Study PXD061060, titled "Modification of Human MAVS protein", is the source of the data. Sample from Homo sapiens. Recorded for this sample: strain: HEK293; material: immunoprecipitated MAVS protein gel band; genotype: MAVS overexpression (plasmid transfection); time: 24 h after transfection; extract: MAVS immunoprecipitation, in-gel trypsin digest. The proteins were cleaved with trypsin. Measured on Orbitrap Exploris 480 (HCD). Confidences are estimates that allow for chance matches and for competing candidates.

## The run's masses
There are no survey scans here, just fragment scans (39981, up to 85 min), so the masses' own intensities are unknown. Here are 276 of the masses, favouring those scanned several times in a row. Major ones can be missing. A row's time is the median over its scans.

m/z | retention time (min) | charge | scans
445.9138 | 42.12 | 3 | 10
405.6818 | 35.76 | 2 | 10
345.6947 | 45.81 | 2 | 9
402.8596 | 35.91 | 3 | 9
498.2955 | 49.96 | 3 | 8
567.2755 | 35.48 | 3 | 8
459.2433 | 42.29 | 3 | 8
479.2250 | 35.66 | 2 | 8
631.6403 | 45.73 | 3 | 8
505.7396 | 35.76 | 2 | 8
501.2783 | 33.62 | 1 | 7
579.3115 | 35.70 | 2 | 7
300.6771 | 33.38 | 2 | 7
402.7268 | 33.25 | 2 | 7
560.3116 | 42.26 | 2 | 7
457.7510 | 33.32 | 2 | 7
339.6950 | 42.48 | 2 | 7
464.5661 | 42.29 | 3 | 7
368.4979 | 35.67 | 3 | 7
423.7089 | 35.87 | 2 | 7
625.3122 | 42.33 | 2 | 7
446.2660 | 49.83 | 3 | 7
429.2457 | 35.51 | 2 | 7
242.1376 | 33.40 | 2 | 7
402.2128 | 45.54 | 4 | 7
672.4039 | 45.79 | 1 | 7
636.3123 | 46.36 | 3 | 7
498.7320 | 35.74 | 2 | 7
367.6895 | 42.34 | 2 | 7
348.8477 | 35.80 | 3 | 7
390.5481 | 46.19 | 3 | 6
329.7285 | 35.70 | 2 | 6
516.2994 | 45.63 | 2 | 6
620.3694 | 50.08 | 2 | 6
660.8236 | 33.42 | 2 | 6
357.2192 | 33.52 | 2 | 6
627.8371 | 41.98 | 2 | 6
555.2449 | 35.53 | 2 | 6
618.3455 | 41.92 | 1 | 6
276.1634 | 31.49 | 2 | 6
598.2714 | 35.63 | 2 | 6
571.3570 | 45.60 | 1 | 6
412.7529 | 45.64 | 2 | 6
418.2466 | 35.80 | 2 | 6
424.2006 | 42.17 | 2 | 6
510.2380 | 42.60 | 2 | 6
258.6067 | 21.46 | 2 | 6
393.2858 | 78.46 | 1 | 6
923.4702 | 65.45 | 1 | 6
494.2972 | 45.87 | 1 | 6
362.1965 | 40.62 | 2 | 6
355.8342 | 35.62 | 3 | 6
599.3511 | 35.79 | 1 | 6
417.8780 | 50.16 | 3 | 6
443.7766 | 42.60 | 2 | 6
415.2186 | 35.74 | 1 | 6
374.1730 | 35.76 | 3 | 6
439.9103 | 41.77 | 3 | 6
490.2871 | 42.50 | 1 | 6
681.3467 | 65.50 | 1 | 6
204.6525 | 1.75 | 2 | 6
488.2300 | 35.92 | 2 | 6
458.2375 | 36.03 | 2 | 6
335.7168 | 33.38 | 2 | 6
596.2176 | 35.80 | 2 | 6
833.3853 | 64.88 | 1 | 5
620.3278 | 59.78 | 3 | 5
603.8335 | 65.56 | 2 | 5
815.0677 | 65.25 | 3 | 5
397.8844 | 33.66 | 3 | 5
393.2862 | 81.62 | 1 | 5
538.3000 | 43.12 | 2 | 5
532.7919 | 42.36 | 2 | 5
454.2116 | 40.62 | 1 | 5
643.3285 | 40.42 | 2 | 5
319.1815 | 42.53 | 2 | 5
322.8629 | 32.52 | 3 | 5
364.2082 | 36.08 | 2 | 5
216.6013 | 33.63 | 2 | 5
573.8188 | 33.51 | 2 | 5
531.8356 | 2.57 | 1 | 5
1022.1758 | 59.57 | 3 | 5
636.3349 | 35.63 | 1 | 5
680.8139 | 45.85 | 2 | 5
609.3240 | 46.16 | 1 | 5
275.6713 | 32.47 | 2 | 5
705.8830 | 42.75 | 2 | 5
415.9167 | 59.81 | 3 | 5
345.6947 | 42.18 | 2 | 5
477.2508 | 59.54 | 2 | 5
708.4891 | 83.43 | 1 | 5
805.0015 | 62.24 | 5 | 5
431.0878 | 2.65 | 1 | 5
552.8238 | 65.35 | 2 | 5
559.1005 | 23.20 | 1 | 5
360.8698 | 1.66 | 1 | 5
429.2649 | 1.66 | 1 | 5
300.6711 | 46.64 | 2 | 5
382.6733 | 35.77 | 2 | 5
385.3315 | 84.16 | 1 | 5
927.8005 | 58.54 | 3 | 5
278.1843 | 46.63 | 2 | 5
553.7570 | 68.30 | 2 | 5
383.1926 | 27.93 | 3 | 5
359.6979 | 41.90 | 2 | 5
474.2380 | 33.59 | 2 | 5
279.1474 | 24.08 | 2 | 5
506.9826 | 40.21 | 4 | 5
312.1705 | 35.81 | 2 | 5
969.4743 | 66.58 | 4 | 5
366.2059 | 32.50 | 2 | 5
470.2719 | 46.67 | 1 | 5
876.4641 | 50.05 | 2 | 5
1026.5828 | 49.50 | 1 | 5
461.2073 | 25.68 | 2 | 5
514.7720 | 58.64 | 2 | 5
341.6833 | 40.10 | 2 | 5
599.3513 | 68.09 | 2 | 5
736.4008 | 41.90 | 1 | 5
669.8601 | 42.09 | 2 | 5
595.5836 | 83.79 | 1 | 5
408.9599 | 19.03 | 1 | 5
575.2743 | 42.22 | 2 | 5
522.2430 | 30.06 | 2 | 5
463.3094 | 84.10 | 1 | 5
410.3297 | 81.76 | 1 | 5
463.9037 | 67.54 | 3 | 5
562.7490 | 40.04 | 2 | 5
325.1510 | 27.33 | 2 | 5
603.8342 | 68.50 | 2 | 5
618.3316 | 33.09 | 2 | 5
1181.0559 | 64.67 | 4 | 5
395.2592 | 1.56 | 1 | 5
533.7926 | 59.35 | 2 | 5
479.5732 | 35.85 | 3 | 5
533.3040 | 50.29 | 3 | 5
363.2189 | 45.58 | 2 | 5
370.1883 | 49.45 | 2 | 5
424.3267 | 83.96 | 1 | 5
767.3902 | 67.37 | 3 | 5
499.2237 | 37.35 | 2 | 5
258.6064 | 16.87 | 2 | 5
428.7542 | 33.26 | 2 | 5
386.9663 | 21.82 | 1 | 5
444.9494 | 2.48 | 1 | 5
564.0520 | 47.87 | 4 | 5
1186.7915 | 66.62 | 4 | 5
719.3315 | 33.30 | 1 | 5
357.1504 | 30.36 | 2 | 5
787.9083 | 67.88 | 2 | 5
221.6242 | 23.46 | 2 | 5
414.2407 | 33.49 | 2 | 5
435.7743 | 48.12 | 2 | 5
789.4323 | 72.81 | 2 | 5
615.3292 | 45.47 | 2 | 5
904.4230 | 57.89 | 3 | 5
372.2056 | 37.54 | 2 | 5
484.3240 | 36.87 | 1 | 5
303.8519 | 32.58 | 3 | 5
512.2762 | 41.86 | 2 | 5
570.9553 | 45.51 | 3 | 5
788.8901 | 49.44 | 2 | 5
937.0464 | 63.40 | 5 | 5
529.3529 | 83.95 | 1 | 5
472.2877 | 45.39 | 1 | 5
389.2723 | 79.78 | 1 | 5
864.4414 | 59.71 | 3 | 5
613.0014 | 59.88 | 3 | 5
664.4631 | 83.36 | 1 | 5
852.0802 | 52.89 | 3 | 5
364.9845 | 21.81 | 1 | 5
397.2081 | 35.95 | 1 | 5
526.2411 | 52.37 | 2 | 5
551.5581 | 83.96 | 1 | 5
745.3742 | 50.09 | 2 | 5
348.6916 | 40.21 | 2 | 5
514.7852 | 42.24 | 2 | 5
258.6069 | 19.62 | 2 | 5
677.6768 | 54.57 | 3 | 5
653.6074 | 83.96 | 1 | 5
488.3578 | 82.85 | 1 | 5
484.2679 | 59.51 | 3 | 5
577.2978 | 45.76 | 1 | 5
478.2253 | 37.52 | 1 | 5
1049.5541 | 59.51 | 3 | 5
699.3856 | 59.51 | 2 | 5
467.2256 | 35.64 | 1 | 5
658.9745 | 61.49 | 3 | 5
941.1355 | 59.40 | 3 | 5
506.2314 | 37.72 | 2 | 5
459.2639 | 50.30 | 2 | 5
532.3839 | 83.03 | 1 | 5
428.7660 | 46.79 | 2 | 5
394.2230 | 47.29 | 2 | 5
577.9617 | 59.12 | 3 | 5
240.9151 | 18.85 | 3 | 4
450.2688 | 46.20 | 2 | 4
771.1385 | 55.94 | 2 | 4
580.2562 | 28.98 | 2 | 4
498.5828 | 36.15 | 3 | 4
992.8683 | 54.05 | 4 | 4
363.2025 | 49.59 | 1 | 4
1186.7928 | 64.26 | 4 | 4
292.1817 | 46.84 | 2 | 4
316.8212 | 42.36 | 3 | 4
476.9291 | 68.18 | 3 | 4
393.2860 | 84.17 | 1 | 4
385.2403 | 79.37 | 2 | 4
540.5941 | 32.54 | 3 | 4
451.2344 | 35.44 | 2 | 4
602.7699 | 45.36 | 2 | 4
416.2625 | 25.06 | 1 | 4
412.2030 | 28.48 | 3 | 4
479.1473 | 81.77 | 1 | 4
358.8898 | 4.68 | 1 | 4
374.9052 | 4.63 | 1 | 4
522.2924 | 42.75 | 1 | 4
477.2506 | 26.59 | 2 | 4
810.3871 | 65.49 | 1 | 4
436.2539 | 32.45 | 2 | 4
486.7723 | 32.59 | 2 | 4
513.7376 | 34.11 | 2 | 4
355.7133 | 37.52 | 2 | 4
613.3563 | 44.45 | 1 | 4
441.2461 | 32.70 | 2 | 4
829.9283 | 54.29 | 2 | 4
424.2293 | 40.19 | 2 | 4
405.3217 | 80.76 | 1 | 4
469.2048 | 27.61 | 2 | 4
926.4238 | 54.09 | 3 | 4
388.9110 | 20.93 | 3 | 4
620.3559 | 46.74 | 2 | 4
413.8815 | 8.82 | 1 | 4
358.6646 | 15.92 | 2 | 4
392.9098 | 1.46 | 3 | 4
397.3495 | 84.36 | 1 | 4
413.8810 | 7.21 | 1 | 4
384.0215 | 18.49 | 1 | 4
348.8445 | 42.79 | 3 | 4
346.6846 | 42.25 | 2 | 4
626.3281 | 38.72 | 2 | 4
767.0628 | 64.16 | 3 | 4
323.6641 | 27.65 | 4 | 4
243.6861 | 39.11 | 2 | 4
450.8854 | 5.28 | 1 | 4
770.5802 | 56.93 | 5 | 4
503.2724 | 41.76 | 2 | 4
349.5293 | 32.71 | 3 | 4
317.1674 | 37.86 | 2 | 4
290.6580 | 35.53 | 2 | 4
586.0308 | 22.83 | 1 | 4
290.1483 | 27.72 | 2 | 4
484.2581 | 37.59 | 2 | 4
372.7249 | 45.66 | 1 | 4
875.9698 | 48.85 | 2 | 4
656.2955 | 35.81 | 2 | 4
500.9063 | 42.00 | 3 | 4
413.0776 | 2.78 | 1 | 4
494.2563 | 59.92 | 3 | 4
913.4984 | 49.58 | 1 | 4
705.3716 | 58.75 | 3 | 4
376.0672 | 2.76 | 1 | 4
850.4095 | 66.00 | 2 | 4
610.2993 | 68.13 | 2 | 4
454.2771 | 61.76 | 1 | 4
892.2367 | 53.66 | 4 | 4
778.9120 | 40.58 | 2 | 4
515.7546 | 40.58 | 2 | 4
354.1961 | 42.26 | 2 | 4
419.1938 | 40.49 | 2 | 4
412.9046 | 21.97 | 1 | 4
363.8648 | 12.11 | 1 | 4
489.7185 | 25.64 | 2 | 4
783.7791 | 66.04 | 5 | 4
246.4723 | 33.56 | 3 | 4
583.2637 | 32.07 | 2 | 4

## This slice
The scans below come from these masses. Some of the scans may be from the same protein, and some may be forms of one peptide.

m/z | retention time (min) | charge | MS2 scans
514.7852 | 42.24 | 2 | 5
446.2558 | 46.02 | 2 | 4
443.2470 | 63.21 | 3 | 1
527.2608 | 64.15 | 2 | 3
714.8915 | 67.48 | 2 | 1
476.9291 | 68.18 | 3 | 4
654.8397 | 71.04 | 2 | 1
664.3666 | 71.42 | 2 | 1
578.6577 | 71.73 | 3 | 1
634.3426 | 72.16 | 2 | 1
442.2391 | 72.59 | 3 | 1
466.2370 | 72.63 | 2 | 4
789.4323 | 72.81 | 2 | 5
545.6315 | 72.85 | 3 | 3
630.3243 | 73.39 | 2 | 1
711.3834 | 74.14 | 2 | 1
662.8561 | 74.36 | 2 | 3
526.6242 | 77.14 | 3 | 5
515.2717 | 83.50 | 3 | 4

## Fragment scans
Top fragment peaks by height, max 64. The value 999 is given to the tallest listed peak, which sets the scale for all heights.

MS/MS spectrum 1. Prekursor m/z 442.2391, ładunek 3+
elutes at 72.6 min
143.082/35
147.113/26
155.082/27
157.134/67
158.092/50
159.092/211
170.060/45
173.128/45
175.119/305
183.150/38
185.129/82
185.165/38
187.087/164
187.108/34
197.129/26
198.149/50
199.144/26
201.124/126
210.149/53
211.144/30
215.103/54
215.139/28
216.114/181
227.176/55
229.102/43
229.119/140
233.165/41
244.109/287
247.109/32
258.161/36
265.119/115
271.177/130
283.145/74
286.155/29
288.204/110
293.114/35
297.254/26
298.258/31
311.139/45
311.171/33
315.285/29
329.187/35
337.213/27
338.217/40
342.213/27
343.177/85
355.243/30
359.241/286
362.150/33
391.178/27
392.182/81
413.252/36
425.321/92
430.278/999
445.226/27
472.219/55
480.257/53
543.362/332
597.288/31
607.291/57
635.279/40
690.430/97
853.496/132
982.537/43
Assignments: 430.278 = y4, 543.362 = y5, 175.119 = y1, 244.109 = b2, 359.241 = y3, 159.092 = Imm-W, 216.114 = a2, 229.119 = int VE, 853.496 = y7, 271.177 = y2-NH3, 201.124 = int VE-CO, 265.119 = int EY-CO, 288.204 = y2, 690.430 = y6, 343.177 = b3, 185.129 = int IA, 392.182 = int VEY, 283.145 = int YF-CO, 157.134 = int IA-CO, 607.291 = a5, 472.219 = b4, 158.092 = y1-NH3, 311.139 = int YF, 982.537 = y8, 635.279 = b5, 258.161 = int WV-CO, 413.252 = y4-NH3, 293.114 = int EY, 143.082 = int AA, 286.155 = int WV, 342.213 = y3-NH3
Matches:
1) GWVEYFIAALR (confidence 99%)

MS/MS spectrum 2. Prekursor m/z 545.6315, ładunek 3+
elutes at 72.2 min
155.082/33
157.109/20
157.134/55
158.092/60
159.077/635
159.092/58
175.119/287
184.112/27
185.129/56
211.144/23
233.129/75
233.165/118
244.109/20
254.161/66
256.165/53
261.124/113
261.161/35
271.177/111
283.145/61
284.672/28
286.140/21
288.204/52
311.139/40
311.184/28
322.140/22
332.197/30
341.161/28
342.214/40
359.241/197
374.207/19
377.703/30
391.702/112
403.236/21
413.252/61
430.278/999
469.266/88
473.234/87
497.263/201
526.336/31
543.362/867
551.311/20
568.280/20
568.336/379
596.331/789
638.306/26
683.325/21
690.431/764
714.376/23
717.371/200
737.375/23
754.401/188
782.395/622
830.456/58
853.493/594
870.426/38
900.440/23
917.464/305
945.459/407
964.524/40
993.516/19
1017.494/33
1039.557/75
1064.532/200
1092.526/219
Against scan 1, this peptide measures about 310.18 Da heavier. Shared peaks include that scan's y1, y2, y3, y4, y5, y6 and y7. Moved by the same mass: that scan's b4 to 782.395 (b6 here), b5 to 945.459 (b7 here).
Assignments: 430.278 = y4, 543.362 = y5, 596.331 = b5, 690.431 = y6, 782.395 = b6, 853.493 = y7, 945.459 = b7, 568.336 = a5, 917.464 = a7, 175.119 = y1, 1092.526 = b8, 497.263 = b4, 1064.532 = a8, 359.241 = y3, 754.401 = a6, 233.165 = int FI-CO, 391.702 = b6 2+, 271.177 = y2-NH3, 469.266 = a4, 473.234 = b7 2+, 1039.557 = y8, 254.161 = b2, 413.252 = y4-NH3, 283.145 = int YF-CO, 158.092 = y1-NH3, 159.092 = Imm-W, 185.129 = int IA, 157.134 = int IA-CO, 256.165 = int IAA, 288.204 = y2, 342.214 = y3-NH3, 311.139 = int YF, 261.161 = int FI, 155.082 = int PG, 526.336 = y5-NH3, 332.197 = int FIA, 311.184 = b3, 341.161 = int PGW, 286.140 = int VE[+57.0215], 403.236 = int FIAA, 157.109 = y1-H2O, 244.109 = int GW
Matches:
1) RPGWVE[+57.0215]YFIAALR (confidence 90%)

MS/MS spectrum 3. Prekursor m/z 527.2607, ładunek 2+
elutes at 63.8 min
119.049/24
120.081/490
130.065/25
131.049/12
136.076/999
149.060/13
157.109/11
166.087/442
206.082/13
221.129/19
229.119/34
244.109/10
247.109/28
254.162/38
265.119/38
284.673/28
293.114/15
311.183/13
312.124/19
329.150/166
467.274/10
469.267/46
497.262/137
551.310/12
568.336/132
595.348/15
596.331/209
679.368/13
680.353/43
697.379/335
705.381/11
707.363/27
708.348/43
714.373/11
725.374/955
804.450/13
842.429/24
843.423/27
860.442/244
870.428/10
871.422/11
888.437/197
Relative to scan 2, this peptide measures about 581.37 Da lighter. Shared peaks include scan 2's b2, b3, b4 and b5.
Assignments: 136.076 = Imm-Y, 725.374 = b6, 120.081 = Imm-F, 166.087 = y1, 697.379 = a6, 860.442 = a7, 596.331 = b5, 888.437 = b7, 329.150 = y2, 497.262 = b4, 568.336 = a5, 469.267 = a4, 708.348 = b6-NH3, 254.162 = b2, 265.119 = int EY-CO, 229.119 = int VE, 707.363 = b6-H2O, 293.114 = int EY, 311.183 = b3, 244.109 = int GW, 870.428 = b7-H2O
Matches:
1) RPGWVEYF (confidence 99%)

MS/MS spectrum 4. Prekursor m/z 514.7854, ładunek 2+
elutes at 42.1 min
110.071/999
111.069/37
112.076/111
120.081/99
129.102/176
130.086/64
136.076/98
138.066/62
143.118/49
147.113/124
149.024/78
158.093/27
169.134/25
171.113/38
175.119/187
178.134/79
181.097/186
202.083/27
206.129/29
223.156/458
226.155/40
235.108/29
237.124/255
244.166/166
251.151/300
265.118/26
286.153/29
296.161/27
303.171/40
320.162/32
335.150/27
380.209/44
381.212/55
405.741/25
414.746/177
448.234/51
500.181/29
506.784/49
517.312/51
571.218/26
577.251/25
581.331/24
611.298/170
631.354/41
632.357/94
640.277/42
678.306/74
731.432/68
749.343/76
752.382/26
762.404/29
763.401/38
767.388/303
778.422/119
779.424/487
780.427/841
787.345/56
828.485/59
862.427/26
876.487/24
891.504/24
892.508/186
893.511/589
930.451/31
Assignments: 110.071 = Imm-H, 223.156 = a2, 251.151 = b2, 175.119 = y1, 778.422 = y6, 120.081 = Imm-F, 517.312 = y4, 380.209 = b3-H2O, 631.354 = y5, 286.153 = y2-NH3, 158.093 = y1-NH3, 891.504 = y7
Matches:
1) HLFNTLQR (confidence 85%)
2) none of these (confidence 15%)

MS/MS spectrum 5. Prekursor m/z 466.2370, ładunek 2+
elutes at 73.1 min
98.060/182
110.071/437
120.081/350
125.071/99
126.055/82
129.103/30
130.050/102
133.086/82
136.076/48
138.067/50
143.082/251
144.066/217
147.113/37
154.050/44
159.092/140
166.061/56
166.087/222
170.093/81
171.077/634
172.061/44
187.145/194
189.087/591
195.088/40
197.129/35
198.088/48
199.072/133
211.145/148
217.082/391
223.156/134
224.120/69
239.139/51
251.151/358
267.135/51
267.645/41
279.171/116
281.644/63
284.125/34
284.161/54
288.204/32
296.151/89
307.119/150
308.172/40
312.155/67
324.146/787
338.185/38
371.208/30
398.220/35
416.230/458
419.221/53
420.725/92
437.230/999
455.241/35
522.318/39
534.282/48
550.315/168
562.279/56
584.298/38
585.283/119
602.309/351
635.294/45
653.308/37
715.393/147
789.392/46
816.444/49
Assignments: 437.230 = int LWH, 189.087 = a2, 416.230 = y3, 110.071 = Imm-H, 217.082 = b2, 602.309 = y4, 120.081 = Imm-F, 166.087 = y1, 550.315 = int LWHL, 715.393 = y5, 159.092 = Imm-W, 199.072 = b2-H2O, 279.171 = y2, 312.155 = b3-H2O, 816.444 = y6, 635.294 = b5-H2O, 584.298 = y4-H2O, 653.308 = b5, 398.220 = y3-H2O
Matches:
1) DTLWHLF (confidence 99%)

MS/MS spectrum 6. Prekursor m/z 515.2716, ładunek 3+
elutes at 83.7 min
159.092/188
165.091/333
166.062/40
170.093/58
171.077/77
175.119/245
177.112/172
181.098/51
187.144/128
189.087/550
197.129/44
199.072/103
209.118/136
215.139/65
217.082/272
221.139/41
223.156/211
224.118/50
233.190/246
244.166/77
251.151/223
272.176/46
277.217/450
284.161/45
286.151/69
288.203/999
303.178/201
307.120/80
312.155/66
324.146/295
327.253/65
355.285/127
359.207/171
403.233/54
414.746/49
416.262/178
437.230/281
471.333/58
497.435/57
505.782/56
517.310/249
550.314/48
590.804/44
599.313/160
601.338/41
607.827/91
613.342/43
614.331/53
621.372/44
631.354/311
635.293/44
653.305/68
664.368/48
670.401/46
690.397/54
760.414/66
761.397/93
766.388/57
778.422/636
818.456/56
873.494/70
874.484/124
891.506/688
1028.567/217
Compared with scan 4, the neutral mass is about 515.24 Da heavier. Recurring here: scan 4's y1, y4, y5, y6 and y7. Moved by the same mass: that scan's b2 to 766.388 (b6 here).
Assignments: 891.506 = y7, 778.422 = y6, 189.087 = a2, 631.354 = y5, 324.146 = int WH, 437.230 = int LWH, 217.082 = b2, 517.310 = y4, 175.119 = y1, 251.151 = int HL, 1028.567 = y8, 223.156 = int HL-CO, 303.178 = y2, 159.092 = Imm-W, 416.262 = y3, 599.313 = y9-NH3 2+, 187.144 = int TL-CO, 874.484 = y7-NH3, 199.072 = b2-H2O, 761.397 = y6-NH3, 607.827 = y9 2+, 873.494 = y7-H2O, 286.151 = y2-NH3, 653.305 = b5, 312.155 = b3-H2O, 760.414 = y6-H2O, 215.139 = int TL, 766.388 = b6, 505.782 = y8-H2O 2+, 614.331 = y5-NH3, 664.368 = y10 2+, 550.314 = int LWHL, 197.129 = int TL-H2O, 635.293 = b5-H2O, 613.342 = y5-H2O
Matches:
1) DTLWHLFNTLQR (confidence 99%)

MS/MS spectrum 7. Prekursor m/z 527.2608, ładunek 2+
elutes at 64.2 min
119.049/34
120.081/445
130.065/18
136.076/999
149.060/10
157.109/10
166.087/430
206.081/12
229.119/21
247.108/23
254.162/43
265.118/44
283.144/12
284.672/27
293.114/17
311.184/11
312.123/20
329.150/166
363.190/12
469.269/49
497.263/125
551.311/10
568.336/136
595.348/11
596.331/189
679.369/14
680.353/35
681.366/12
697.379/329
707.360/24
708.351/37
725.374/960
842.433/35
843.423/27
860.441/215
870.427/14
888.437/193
The same precursor as scan 3 and at about the same time. The peaks in common include that scan's b2, b3, b4, b5, b6, b7, y1 and y2.
Assignments: 136.076 = Imm-Y, 725.374 = b6, 120.081 = Imm-F, 166.087 = y1, 697.379 = a6, 860.441 = a7, 888.437 = b7, 596.331 = b5, 329.150 = y2, 568.336 = a5, 497.263 = b4, 469.269 = a4, 265.118 = int EY-CO, 254.162 = b2, 708.351 = b6-NH3, 707.360 = b6-H2O, 229.119 = int VE, 293.114 = int EY, 870.427 = b7-H2O, 363.190 = b6 2+, 311.184 = b3
Matches:
1) RPGWVEYF (confidence 99%)

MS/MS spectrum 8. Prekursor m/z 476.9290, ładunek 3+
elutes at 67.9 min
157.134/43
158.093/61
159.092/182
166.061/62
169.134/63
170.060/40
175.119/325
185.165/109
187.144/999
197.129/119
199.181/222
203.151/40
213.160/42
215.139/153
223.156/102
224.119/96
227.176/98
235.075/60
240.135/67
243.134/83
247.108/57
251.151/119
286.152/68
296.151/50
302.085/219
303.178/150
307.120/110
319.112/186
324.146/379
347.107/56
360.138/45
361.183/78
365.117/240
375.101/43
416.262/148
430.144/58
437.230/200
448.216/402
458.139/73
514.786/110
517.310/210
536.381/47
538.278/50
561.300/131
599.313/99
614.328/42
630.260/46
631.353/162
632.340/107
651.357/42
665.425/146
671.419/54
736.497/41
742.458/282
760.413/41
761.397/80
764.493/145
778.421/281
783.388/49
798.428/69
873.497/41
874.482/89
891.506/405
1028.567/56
Relative to scan 6, the neutral mass is about 115.03 Da lighter. Recurring here: that scan's y1, y2, y3, y4, y5, y6, y7 and y8. Shifted by that mass: scan 6's b5 to 538.278 (b4 here), b6 to 651.357 (b5 here).
Assignments: 187.144 = a2, 891.506 = y7, 324.146 = int WH, 175.119 = y1, 778.421 = y6, 517.310 = y4, 437.230 = int LWH, 159.092 = Imm-W, 631.353 = y5, 215.139 = b2, 303.178 = y2, 416.262 = y3, 251.151 = int HL, 197.129 = b2-H2O, 514.786 = y8 2+, 223.156 = int HL-CO, 599.313 = y9-NH3 2+, 874.482 = y7-NH3, 761.397 = y6-NH3, 798.428 = b6, 286.152 = y2-NH3, 158.093 = y1-NH3, 1028.567 = y8, 296.151 = int WH-CO, 538.278 = b4, 614.328 = y5-NH3, 651.357 = b5, 760.413 = y6-H2O, 873.497 = y7-H2O
Matches:
1) TLWHLFNTLQR (confidence 99%)

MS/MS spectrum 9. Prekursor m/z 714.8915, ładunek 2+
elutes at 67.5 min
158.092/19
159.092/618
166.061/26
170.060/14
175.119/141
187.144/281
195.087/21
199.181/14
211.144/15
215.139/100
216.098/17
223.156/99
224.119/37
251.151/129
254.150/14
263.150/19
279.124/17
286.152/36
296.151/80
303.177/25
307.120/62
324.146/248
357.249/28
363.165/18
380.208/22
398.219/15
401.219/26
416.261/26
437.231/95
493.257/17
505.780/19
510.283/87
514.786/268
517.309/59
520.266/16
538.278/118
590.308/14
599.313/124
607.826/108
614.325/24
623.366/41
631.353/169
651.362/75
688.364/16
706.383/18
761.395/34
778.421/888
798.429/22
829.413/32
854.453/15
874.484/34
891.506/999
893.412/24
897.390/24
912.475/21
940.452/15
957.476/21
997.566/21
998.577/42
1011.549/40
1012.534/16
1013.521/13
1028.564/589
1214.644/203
The same neutral mass as scan 8, in a different charge state and at about the same time. Recurring here: that scan's y2, y3, y4, y5, y6, y7, y8 and y8 2+.
Assignments: 891.506 = y7, 778.421 = y6, 159.092 = Imm-W, 1028.564 = y8, 187.144 = a2, 514.786 = y8 2+, 324.146 = int WH, 1214.644 = y9, 631.353 = y5, 175.119 = y1, 251.151 = int HL, 599.313 = y9-NH3 2+, 538.278 = b4, 607.826 = y9 2+, 215.139 = b2, 223.156 = int HL-CO, 437.231 = int LWH, 510.283 = a4, 296.151 = int WH-CO, 651.362 = b5, 517.309 = y4, 623.366 = a5, 286.152 = y2-NH3, 874.484 = y7-NH3, 761.395 = y6-NH3, 416.261 = y3, 401.219 = b3, 303.177 = y2, 614.325 = y5-NH3, 798.429 = b6, 912.475 = b7, 505.780 = y8-H2O 2+, 158.092 = y1-NH3, 706.383 = p-NH3 2+, 363.165 = int FNT, 216.098 = int NT, 520.266 = b4-H2O, 398.219 = int HLF, 1013.521 = b8
Matches:
1) TLWHLFNTLQR (confidence 99%)

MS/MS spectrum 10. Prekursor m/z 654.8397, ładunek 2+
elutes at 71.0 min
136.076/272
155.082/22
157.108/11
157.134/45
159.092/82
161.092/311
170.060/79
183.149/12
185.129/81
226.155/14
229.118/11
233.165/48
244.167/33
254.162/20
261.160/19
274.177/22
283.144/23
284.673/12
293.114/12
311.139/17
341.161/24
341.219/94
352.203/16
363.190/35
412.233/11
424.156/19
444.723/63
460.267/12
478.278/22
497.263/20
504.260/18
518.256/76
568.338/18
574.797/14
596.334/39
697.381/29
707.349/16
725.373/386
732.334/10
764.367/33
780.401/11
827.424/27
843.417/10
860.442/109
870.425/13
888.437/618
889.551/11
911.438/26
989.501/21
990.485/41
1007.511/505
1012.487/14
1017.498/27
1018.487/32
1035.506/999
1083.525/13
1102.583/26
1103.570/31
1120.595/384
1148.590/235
Relative to scan 7, the neutral mass is about 255.16 Da heavier. Shared peaks include that scan's b2, b4, b5, b6, b6 2+ and b7.
Assignments: 1035.506 = b8, 888.437 = b7, 1007.511 = a8, 725.373 = b6, 1120.595 = a9, 161.092 = y2, 136.076 = Imm-Y, 1148.590 = b9, 860.442 = a7, 159.092 = Imm-W, 185.129 = int IA, 518.256 = b8 2+, 444.723 = b7 2+, 233.165 = int FI-CO, 157.134 = int IA-CO, 596.334 = b5, 363.190 = b6 2+, 1018.487 = b8-NH3, 697.381 = a6, 1017.498 = b8-H2O, 341.161 = int PGW, 283.144 = int YF-CO, 274.177 = y3, 155.082 = int PG, 254.162 = b2, 497.263 = b4, 261.160 = int FI, 568.338 = a5, 311.139 = int YF, 574.797 = b9 2+, 870.425 = b7-H2O, 293.114 = int EY, 229.118 = int VE, 732.334 = int PGWVEY
Matches:
1) RPGWVEYFIAA (confidence 99%)

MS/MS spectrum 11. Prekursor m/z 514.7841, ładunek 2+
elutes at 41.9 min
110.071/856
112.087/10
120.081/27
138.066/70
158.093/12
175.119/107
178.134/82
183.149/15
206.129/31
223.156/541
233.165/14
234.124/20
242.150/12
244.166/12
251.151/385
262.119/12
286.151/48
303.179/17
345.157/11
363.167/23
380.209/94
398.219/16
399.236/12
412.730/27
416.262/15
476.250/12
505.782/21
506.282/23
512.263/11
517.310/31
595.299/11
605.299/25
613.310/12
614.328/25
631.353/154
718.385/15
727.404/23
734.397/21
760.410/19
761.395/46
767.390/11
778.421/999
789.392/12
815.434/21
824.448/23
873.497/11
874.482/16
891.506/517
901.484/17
The same precursor as scan 4 and at about the same time. Shared peaks include that scan's b2, y1, y4, y5, y6 and y7.
Assignments: 778.421 = y6, 110.071 = Imm-H, 223.156 = a2, 891.506 = y7, 251.151 = b2, 631.353 = y5, 175.119 = y1, 380.209 = b3-H2O, 286.151 = y2-NH3, 761.395 = y6-NH3, 517.310 = y4, 120.081 = Imm-F, 614.328 = y5-NH3, 363.167 = int FNT, 506.282 = p-H2O 2+ M+1, 505.782 = p-H2O 2+, 234.124 = int FN-CO, 760.410 = y6-H2O, 303.179 = y2, 874.482 = y7-NH3, 398.219 = b3, 416.262 = y3, 262.119 = int FN, 242.150 = int LQ, 613.310 = b5, 399.236 = y3-NH3, 476.250 = int LFNT, 158.093 = y1-NH3, 345.157 = int FNT-H2O, 873.497 = y7-H2O, 595.299 = b5-H2O, 512.263 = b4, 112.087 = Imm-R-NH3
Matches:
1) HLFNTLQR (confidence 99%)

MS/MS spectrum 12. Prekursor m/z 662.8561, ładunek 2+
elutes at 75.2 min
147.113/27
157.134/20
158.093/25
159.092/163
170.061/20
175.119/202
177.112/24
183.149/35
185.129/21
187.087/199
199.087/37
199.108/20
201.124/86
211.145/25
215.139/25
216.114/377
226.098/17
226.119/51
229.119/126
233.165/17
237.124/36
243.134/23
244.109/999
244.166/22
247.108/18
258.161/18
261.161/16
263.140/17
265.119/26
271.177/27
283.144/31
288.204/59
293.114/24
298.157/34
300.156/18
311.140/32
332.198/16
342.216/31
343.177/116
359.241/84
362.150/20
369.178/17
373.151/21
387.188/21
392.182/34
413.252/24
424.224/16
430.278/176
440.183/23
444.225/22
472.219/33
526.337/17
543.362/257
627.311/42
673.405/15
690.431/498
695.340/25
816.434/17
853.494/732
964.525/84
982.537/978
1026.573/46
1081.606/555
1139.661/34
The same neutral mass as scan 1, at another charge, but 3 min later. The peaks in common include scan 1's y1, y2, y3, y4, y5, y6, y7 and y8.
Assignments: 244.109 = b2, 982.537 = y8, 853.494 = y7, 1081.606 = y9, 690.431 = y6, 216.114 = a2, 543.362 = y5, 175.119 = y1, 430.278 = y4, 159.092 = Imm-W, 229.119 = int VE, 343.177 = b3, 201.124 = int VE-CO, 359.241 = y3, 964.525 = y8-H2O, 288.204 = y2, 392.182 = int VEY, 472.219 = b4, 311.140 = int YF, 283.144 = int YF-CO, 342.216 = y3-NH3, 271.177 = y2-NH3, 265.119 = int EY-CO, 158.093 = y1-NH3, 293.114 = int EY, 413.252 = y4-NH3, 440.183 = int EYF, 444.225 = a4, 185.129 = int IA, 157.134 = int IA-CO, 526.337 = y5-NH3, 226.098 = b2-H2O, 233.165 = int FI-CO, 424.224 = int YFI, 261.161 = int FI, 332.198 = int FIA, 673.405 = y6-NH3
Matches:
1) GWVEYFIAALR (confidence 99%)

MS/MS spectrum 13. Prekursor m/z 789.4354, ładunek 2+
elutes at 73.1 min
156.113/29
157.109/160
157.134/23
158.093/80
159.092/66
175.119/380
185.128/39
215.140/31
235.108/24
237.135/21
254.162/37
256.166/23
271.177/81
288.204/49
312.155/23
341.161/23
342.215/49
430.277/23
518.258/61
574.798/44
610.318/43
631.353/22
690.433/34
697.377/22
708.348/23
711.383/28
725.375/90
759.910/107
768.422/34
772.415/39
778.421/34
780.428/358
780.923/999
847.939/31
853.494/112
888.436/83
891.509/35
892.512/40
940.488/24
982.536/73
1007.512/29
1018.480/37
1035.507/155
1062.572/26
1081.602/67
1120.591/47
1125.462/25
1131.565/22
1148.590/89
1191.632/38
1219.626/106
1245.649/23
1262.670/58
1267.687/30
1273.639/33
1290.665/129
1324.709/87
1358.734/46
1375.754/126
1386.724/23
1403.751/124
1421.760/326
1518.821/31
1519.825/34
Relative to scan 2, this peptide measures about 57.02 Da lighter. The peaks in common include that scan's b2, y1, y2, y4, y6 and y7. Shifted by that mass: that scan's b6 to 725.375, b7 to 888.436, b8 to 1035.507, y8 to 982.536.
Assignments: 780.923 = p-NH3 2+, 175.119 = y1, 780.428 = p-H2O 2+, 1421.760 = y12, 157.109 = y1-H2O, 1035.507 = b8, 1290.665 = b11, 1375.754 = a12, 1403.751 = b12, 853.494 = y7, 1219.626 = b10, 725.375 = b6, 1148.590 = b9, 1324.709 = y11, 888.436 = b7, 271.177 = y2-NH3, 158.093 = y1-NH3, 982.536 = y8, 1081.602 = y9, 159.092 = Imm-W, 518.258 = b8 2+, 1262.670 = a11, 342.215 = y3-NH3, 288.204 = y2, 1120.591 = a9, 574.798 = b9 2+, 610.318 = b10 2+, 185.128 = int IA, 1191.632 = a10, 1018.480 = b8-NH3, 254.162 = b2, 690.433 = y6, 1273.639 = b11-NH3, 1267.687 = y10, 1007.512 = a8, 711.383 = y12 2+, 430.277 = y4, 157.134 = int IA-CO, 256.166 = int IAA, 341.161 = int PGW, 708.348 = b6-NH3, 1386.724 = b12-NH3, 1131.565 = b9-NH3, 697.377 = a6, 237.135 = b2-NH3
Matches:
1) RPGWVEYFIAALR (confidence 99%)

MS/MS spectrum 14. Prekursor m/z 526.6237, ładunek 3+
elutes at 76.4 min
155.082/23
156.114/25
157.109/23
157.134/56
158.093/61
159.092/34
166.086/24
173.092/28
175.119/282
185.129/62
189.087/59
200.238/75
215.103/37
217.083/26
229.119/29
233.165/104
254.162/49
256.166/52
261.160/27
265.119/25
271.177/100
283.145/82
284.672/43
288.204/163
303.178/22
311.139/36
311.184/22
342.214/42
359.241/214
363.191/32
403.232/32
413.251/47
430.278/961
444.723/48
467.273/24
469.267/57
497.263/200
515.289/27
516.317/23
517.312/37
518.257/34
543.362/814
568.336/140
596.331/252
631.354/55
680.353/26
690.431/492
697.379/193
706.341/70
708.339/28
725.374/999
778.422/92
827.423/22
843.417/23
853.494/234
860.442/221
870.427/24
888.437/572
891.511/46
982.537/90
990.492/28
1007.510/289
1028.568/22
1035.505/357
The same neutral mass as scan 13, at another charge, but 3 min later. Recurring here: scan 13's b8, b8 2+, y1, y2, y4, y6, y7 and y8.
Assignments: 725.374 = b6, 430.278 = y4, 543.362 = y5, 888.437 = b7, 690.431 = y6, 1035.505 = b8, 1007.510 = a8, 175.119 = y1, 596.331 = b5, 853.494 = y7, 860.442 = a7, 359.241 = y3, 497.263 = b4, 697.379 = a6, 288.204 = y2, 568.336 = a5, 233.165 = int FI-CO, 271.177 = y2-NH3, 982.537 = y8, 283.145 = int YF-CO, 185.129 = int IA, 158.093 = y1-NH3, 469.267 = a4, 157.134 = int IA-CO, 256.166 = int IAA, 254.162 = b2, 444.723 = b7 2+, 413.251 = y4-NH3, 342.214 = y3-NH3, 311.139 = int YF, 159.092 = Imm-W, 518.257 = b8 2+, 403.232 = int FIAA, 363.191 = b6 2+, 229.119 = int VE, 261.160 = int FI, 870.427 = b7-H2O, 155.082 = int PG, 157.109 = y1-H2O, 311.184 = b3
Matches:
1) RPGWVEYFIAALR (confidence 99%)

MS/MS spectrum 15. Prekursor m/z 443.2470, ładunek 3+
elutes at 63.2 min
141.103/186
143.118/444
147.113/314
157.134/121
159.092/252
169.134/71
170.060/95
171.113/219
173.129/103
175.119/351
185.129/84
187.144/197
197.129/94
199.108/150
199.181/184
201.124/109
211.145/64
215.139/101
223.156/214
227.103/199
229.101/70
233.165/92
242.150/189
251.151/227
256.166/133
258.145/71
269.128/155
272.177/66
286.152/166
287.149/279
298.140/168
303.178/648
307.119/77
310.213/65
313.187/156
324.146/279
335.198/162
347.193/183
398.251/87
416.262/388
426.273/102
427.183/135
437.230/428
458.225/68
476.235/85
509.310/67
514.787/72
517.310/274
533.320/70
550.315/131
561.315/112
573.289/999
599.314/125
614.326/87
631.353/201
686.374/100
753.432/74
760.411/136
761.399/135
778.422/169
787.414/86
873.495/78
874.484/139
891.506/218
Against scan 8, the neutral mass is about 101.05 Da lighter. Shared peaks include that scan's y1, y2, y3, y4, y5, y6, y7 and y8 2+. Moved by the same mass: scan 8's b4 to 437.230 (b3 here), b5 to 550.315 (b4 here).
Assignments: 303.178 = y2, 437.230 = b3, 416.262 = y3, 175.119 = y1, 517.310 = y4, 159.092 = Imm-W, 891.506 = y7, 631.353 = y5, 778.422 = y6, 286.152 = y2-NH3, 874.484 = y7-NH3, 760.411 = y6-H2O, 761.399 = y6-NH3, 550.315 = b4, 599.314 = y9-NH3 2+, 614.326 = y5-NH3, 398.251 = y3-H2O, 873.495 = y7-H2O, 514.787 = y8 2+, 272.177 = a2
Matches:
1) LWHLFNTLQR (confidence 99%)

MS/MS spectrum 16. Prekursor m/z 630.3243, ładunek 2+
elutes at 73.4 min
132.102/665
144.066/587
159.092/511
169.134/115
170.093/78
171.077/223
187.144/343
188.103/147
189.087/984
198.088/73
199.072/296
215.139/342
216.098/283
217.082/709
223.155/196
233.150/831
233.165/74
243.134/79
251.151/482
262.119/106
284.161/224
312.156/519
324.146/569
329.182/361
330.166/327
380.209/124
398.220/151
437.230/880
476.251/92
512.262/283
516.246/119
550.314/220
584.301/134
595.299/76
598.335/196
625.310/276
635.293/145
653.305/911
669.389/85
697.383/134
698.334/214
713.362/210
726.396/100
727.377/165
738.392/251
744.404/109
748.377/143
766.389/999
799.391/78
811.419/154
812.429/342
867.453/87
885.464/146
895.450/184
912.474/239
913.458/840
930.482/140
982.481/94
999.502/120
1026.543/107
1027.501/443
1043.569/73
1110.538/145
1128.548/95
Compared with scan 6, this peptide measures about 284.16 Da lighter. Recurring here: that scan's b2, b5 and b6. Shifted by that mass: scan 6's y3 to 132.102 (y1 here), y4 to 233.150 (y2 here), y8 to 744.404 (y6 here).
Assignments: 766.389 = b6, 189.087 = a2, 653.305 = b5, 437.230 = int LWH, 913.458 = b7, 233.150 = y2, 217.082 = b2, 132.102 = y1, 324.146 = int WH, 312.156 = b3-H2O, 159.092 = Imm-W, 251.151 = int HL, 1027.501 = b8, 329.182 = y3-H2O, 215.139 = y2-H2O, 330.166 = b3, 199.072 = b2-H2O, 216.098 = int NT, 512.262 = int HLFN, 625.310 = a5, 738.392 = a6, 912.474 = y7-H2O, 550.314 = int LWHL, 223.155 = int HL-CO, 895.450 = b7-H2O, 727.377 = y6-NH3, 398.220 = int HLF, 188.103 = int NT-CO, 885.464 = a7, 635.293 = b5-H2O, 1110.538 = b9-H2O, 748.377 = b6-H2O, 930.482 = y7, 584.301 = int WHLF, 999.502 = a8, 516.246 = b4, 744.404 = y6, 1026.543 = y8-NH3, 262.119 = int FN, 726.396 = y6-H2O, 1128.548 = b9, 476.251 = y4-H2O, 1043.569 = y8, 198.088 = int NT-H2O
Matches:
1) DTLWHLFNTL (confidence 99%)

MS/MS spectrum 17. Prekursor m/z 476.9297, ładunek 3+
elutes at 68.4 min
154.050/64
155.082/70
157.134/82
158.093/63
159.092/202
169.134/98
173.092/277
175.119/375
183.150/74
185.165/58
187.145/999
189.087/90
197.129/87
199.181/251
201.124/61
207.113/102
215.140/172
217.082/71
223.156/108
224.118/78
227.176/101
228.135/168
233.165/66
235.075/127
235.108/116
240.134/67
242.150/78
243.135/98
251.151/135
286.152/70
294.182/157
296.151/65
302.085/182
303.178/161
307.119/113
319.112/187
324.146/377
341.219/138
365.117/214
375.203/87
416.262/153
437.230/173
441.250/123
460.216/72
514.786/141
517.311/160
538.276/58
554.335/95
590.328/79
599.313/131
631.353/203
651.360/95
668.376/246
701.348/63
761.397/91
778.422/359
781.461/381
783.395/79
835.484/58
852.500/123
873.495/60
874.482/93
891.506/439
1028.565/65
The same neutral mass as scan 9, in a different charge state. Shared peaks include that scan's y2, y3, y4, y5, y6, y7, y8 and y8 2+.
Assignments: 187.145 = a2, 891.506 = y7, 324.146 = int WH, 175.119 = y1, 778.422 = y6, 631.353 = y5, 159.092 = Imm-W, 437.230 = int LWH, 215.140 = b2, 303.178 = y2, 517.311 = y4, 416.262 = y3, 514.786 = y8 2+, 251.151 = int HL, 599.313 = y9-NH3 2+, 223.156 = int HL-CO, 651.360 = b5, 874.482 = y7-NH3, 761.397 = y6-NH3, 375.203 = int LFN, 197.129 = b2-H2O, 242.150 = int LQ, 286.152 = y2-NH3, 296.151 = int WH-CO, 1028.565 = y8, 158.093 = y1-NH3, 873.495 = y7-H2O, 538.276 = b4
Matches:
1) TLWHLFNTLQR (confidence 99%)

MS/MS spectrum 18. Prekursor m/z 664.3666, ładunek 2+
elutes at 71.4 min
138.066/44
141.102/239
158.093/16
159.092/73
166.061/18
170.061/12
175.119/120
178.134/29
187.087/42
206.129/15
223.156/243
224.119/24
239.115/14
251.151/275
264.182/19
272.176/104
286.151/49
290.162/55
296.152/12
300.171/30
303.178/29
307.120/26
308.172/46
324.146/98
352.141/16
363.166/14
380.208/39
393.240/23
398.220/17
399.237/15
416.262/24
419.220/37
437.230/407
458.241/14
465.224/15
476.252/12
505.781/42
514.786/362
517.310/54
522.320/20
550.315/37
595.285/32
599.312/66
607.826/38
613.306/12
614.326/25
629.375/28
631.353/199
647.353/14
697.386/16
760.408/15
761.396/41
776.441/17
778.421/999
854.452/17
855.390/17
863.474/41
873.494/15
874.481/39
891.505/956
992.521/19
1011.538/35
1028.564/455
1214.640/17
Same neutral mass as scan 15, in a different charge state, but 8 min later. Recurring here: that scan's y1, y2, y3, y4, y5, y6, y7 and y8 2+.
Assignments: 778.421 = y6, 891.505 = y7, 1028.564 = y8, 437.230 = b3, 514.786 = y8 2+, 251.151 = int HL, 223.156 = int HL-CO, 631.353 = y5, 175.119 = y1, 272.176 = a2, 324.146 = int WH, 159.092 = Imm-W, 599.312 = y9-NH3 2+, 517.310 = y4, 286.151 = y2-NH3, 505.781 = y8-H2O 2+, 761.396 = y6-NH3, 874.481 = y7-NH3, 607.826 = y9 2+, 419.220 = b3-H2O, 550.315 = b4, 1011.538 = y8-NH3, 300.171 = b2, 303.178 = y2, 614.326 = y5-NH3, 416.262 = y3, 522.320 = a4, 398.220 = int HLF, 1214.640 = y9, 697.386 = b5, 158.093 = y1-NH3, 399.237 = y3-NH3, 873.494 = y7-H2O, 760.408 = y6-H2O, 363.166 = int FNT, 476.252 = int LFNT, 296.152 = int WH-CO
Matches:
1) LWHLFNTLQR (confidence 99%)

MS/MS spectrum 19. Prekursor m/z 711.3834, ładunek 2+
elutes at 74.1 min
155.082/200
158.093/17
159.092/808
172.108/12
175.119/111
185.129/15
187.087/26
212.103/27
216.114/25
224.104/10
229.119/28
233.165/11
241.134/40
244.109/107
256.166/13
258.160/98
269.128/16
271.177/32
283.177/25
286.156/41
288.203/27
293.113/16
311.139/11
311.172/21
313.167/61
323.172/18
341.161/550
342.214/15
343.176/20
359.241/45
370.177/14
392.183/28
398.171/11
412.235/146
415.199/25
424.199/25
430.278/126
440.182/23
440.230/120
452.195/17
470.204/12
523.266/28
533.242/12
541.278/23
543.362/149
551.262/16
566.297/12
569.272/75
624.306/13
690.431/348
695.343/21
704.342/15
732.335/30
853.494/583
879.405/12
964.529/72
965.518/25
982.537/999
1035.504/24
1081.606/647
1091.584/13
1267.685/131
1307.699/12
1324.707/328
Against scan 12, the neutral mass is about 97.05 Da heavier. Shared peaks include scan 12's y2, y3, y4, y5, y6, y7, y8 and y9. Moved by the same mass: that scan's b2 to 341.161 (b3 here), b3 to 440.230 (b4 here), b4 to 569.272 (b5 here).
Assignments: 982.537 = y8, 159.092 = Imm-W, 1081.606 = y9, 853.494 = y7, 341.161 = b3, 690.431 = y6, 1324.707 = y11, 155.082 = b2, 543.362 = y5, 412.235 = a4, 1267.685 = y10, 430.278 = y4, 440.230 = b4, 175.119 = y1, 244.109 = int GW, 258.160 = int WV-CO, 569.272 = b5, 964.529 = y8-H2O, 313.167 = a3, 359.241 = y3, 286.156 = int WV, 271.177 = y2-NH3, 732.335 = b6, 229.119 = int VE, 392.183 = int VEY, 288.203 = y2, 415.199 = int WVE, 965.518 = y8-NH3, 216.114 = int GW-CO, 440.182 = int EYF, 541.278 = a5, 343.176 = int GWV, 158.093 = y1-NH3, 293.113 = int EY, 551.262 = b5-H2O, 704.342 = a6, 185.129 = int IA, 342.214 = y3-NH3, 256.166 = int IAA, 879.405 = b7, 311.139 = int YF
Matches:
1) PGWVEYFIAALR (confidence 99%)

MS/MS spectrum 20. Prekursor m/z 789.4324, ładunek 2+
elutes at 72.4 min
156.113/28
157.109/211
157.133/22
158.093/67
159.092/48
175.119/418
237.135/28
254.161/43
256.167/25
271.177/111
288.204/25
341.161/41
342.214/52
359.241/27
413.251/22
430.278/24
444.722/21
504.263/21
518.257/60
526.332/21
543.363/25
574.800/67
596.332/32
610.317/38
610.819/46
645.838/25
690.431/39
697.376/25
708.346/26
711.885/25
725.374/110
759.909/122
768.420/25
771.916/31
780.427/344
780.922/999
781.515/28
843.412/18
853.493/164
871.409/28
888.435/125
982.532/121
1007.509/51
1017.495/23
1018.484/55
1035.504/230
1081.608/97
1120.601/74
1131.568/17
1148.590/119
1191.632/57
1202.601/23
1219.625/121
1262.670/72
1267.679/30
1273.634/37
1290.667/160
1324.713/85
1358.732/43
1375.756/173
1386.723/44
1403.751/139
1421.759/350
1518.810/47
Same neutral mass as scan 14, at another charge, but 4 min earlier. The peaks in common include that scan's y1, y2, y3, y4, y5, y6, y7 and y8.
Assignments: 780.922 = p-NH3 2+, 175.119 = y1, 1421.759 = y12, 780.427 = p-H2O 2+, 1035.504 = b8, 157.109 = y1-H2O, 1375.756 = a12, 853.493 = y7, 1290.667 = b11, 1403.751 = b12, 888.435 = b7, 982.532 = y8, 1219.625 = b10, 1148.590 = b9, 271.177 = y2-NH3, 725.374 = b6, 1081.608 = y9, 1324.713 = y11, 1120.601 = a9, 1262.670 = a11, 158.093 = y1-NH3, 574.800 = b9 2+, 518.257 = b8 2+, 1191.632 = a10, 1018.484 = b8-NH3, 342.214 = y3-NH3, 1007.509 = a8, 159.092 = Imm-W, 610.819 = b10 2+ M+1, 1386.723 = b12-NH3, 254.161 = b2, 341.161 = int PGW, 690.431 = y6, 610.317 = b10 2+, 1273.634 = b11-NH3, 596.332 = b5, 1267.679 = y10, 237.135 = b2-NH3, 871.409 = b7-NH3, 359.241 = y3, 708.346 = b6-NH3, 543.363 = y5, 256.167 = int IAA, 288.204 = y2, 697.376 = a6, 645.838 = b11 2+, 430.278 = y4, 1017.495 = b8-H2O, 1202.601 = b10-NH3, 413.251 = y4-NH3, 444.722 = b7 2+, 526.332 = y5-NH3, 1131.568 = b9-NH3
Matches:
1) RPGWVEYFIAALR (confidence 99%)

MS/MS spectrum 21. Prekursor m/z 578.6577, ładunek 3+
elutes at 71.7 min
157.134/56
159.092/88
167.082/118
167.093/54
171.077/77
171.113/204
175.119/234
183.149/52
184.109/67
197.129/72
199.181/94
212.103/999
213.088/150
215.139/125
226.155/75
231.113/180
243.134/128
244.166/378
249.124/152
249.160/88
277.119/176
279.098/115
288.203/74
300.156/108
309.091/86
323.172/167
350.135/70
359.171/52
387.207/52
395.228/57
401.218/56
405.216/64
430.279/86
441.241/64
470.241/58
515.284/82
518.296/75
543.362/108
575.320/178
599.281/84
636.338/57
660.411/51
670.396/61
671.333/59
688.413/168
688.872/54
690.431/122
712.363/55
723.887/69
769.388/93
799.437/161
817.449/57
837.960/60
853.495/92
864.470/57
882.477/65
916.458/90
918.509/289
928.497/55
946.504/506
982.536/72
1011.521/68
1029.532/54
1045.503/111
Against scan 2, this peptide measures about 99.08 Da heavier. The peaks in common include that scan's y1, y2, y4, y5, y6 and y7. Shifted by that mass, divided by the ion's charge: scan 2's b6 2+ to 441.241 (b7 2+ here).
Assignments: 175.119 = y1, 690.431 = y6, 543.362 = y5, 853.495 = y7, 159.092 = Imm-W, 430.279 = y4, 288.203 = y2, 982.536 = y8, 723.887 = b12 2+, 441.241 = b7 2+, 636.338 = b5-NH3
Matches:
1) RRPGWVEYFIAALR (confidence 90%)

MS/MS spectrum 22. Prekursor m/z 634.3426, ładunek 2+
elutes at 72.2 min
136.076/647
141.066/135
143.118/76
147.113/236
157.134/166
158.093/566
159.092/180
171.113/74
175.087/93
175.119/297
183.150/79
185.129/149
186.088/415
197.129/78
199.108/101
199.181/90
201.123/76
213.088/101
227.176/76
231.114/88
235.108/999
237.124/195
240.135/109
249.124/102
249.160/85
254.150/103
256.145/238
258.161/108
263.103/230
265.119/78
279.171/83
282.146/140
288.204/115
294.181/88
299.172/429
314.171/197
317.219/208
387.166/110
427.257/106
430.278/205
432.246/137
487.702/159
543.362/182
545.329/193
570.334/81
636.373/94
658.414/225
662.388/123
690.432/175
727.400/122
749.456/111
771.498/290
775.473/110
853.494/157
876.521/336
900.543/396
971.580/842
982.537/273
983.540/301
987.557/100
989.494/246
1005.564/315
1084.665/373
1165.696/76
Relative to scan 1, this peptide measures about 57.02 Da lighter. The peaks in common include that scan's y1, y2, y4, y5, y6, y7 and y8.
Assignments: 136.076 = Imm-Y, 158.093 = y1-NH3, 983.540 = y8 M+1, 175.119 = y1, 982.537 = y8, 430.278 = y4, 543.362 = y5, 159.092 = Imm-W, 690.432 = y6, 853.494 = y7, 288.204 = y2, 258.161 = a2
Matches:
1) WVEYFIAALR (confidence 99%)

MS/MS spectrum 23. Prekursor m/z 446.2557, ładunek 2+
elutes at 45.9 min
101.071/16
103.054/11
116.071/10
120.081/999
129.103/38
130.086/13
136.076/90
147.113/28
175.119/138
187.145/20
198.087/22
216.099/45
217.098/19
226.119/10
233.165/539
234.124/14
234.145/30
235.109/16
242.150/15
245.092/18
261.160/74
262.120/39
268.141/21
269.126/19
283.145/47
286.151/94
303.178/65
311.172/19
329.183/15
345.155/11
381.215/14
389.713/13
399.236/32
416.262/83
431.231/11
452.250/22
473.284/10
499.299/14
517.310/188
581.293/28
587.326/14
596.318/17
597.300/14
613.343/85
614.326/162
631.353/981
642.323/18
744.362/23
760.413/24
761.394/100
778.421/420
Relative to scan 11, the neutral mass is about 137.06 Da lighter. Shared peaks include scan 11's y1, y2, y3, y4, y5 and y6. Shifted by that mass: scan 11's b3 to 261.160 (b2 here).
Assignments: 120.081 = Imm-F, 631.353 = y5, 233.165 = a2, 778.421 = y6, 517.310 = y4, 614.326 = y5-NH3, 175.119 = y1, 761.394 = y6-NH3, 286.151 = y2-NH3, 613.343 = y5-H2O, 416.262 = y3, 261.160 = b2, 303.178 = y2, 216.099 = int NT, 262.120 = int FN, 399.236 = y3-NH3, 760.413 = y6-H2O, 198.087 = int NT-H2O, 311.172 = int NTL-H2O, 101.071 = Imm-Q, 329.183 = int NTL, 242.150 = int LQ, 499.299 = y4-H2O, 234.124 = int FN-CO, 389.713 = y6 2+
Matches:
1) LFNTLQR (confidence 99%)

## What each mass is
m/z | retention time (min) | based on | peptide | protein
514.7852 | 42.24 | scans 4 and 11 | HLFNTLQR | MAVS
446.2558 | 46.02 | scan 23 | LFNTLQR | MAVS
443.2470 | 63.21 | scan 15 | LWHLFNTLQR | MAVS
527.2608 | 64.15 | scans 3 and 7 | RPGWVEYF | MAVS
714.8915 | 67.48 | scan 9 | TLWHLFNTLQR | MAVS
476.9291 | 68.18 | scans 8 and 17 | TLWHLFNTLQR | MAVS
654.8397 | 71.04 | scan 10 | RPGWVEYFIAA | MAVS
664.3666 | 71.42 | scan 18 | LWHLFNTLQR | MAVS
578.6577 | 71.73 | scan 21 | RRPGWVEYFIAALR | MAVS
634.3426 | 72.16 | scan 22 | WVEYFIAALR | MAVS
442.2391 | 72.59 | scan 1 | GWVEYFIAALR | MAVS
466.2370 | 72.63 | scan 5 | DTLWHLF | MAVS
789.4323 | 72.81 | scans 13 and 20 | RPGWVEYFIAALR | MAVS
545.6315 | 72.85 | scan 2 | RPGWVE[+57.0215]YFIAALR | MAVS
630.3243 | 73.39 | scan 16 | DTLWHLFNTL | MAVS
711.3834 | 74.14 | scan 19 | PGWVEYFIAALR | MAVS
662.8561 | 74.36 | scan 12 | GWVEYFIAALR | MAVS
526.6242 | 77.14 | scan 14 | RPGWVEYFIAALR | MAVS
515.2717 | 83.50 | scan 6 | DTLWHLFNTLQR | MAVS

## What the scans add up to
- Scans 1, 2, 3, 4, 5, 6, 7, 8, 9, 10, 11, 12, 13, 14, 15, 16, 17, 18, 19, 20, 21, 22 and 23: 14 peptides of Mitochondrial antiviral-signaling protein (MAVS, Q7Z434). These scans cover residues 53-77 of its 540 residues.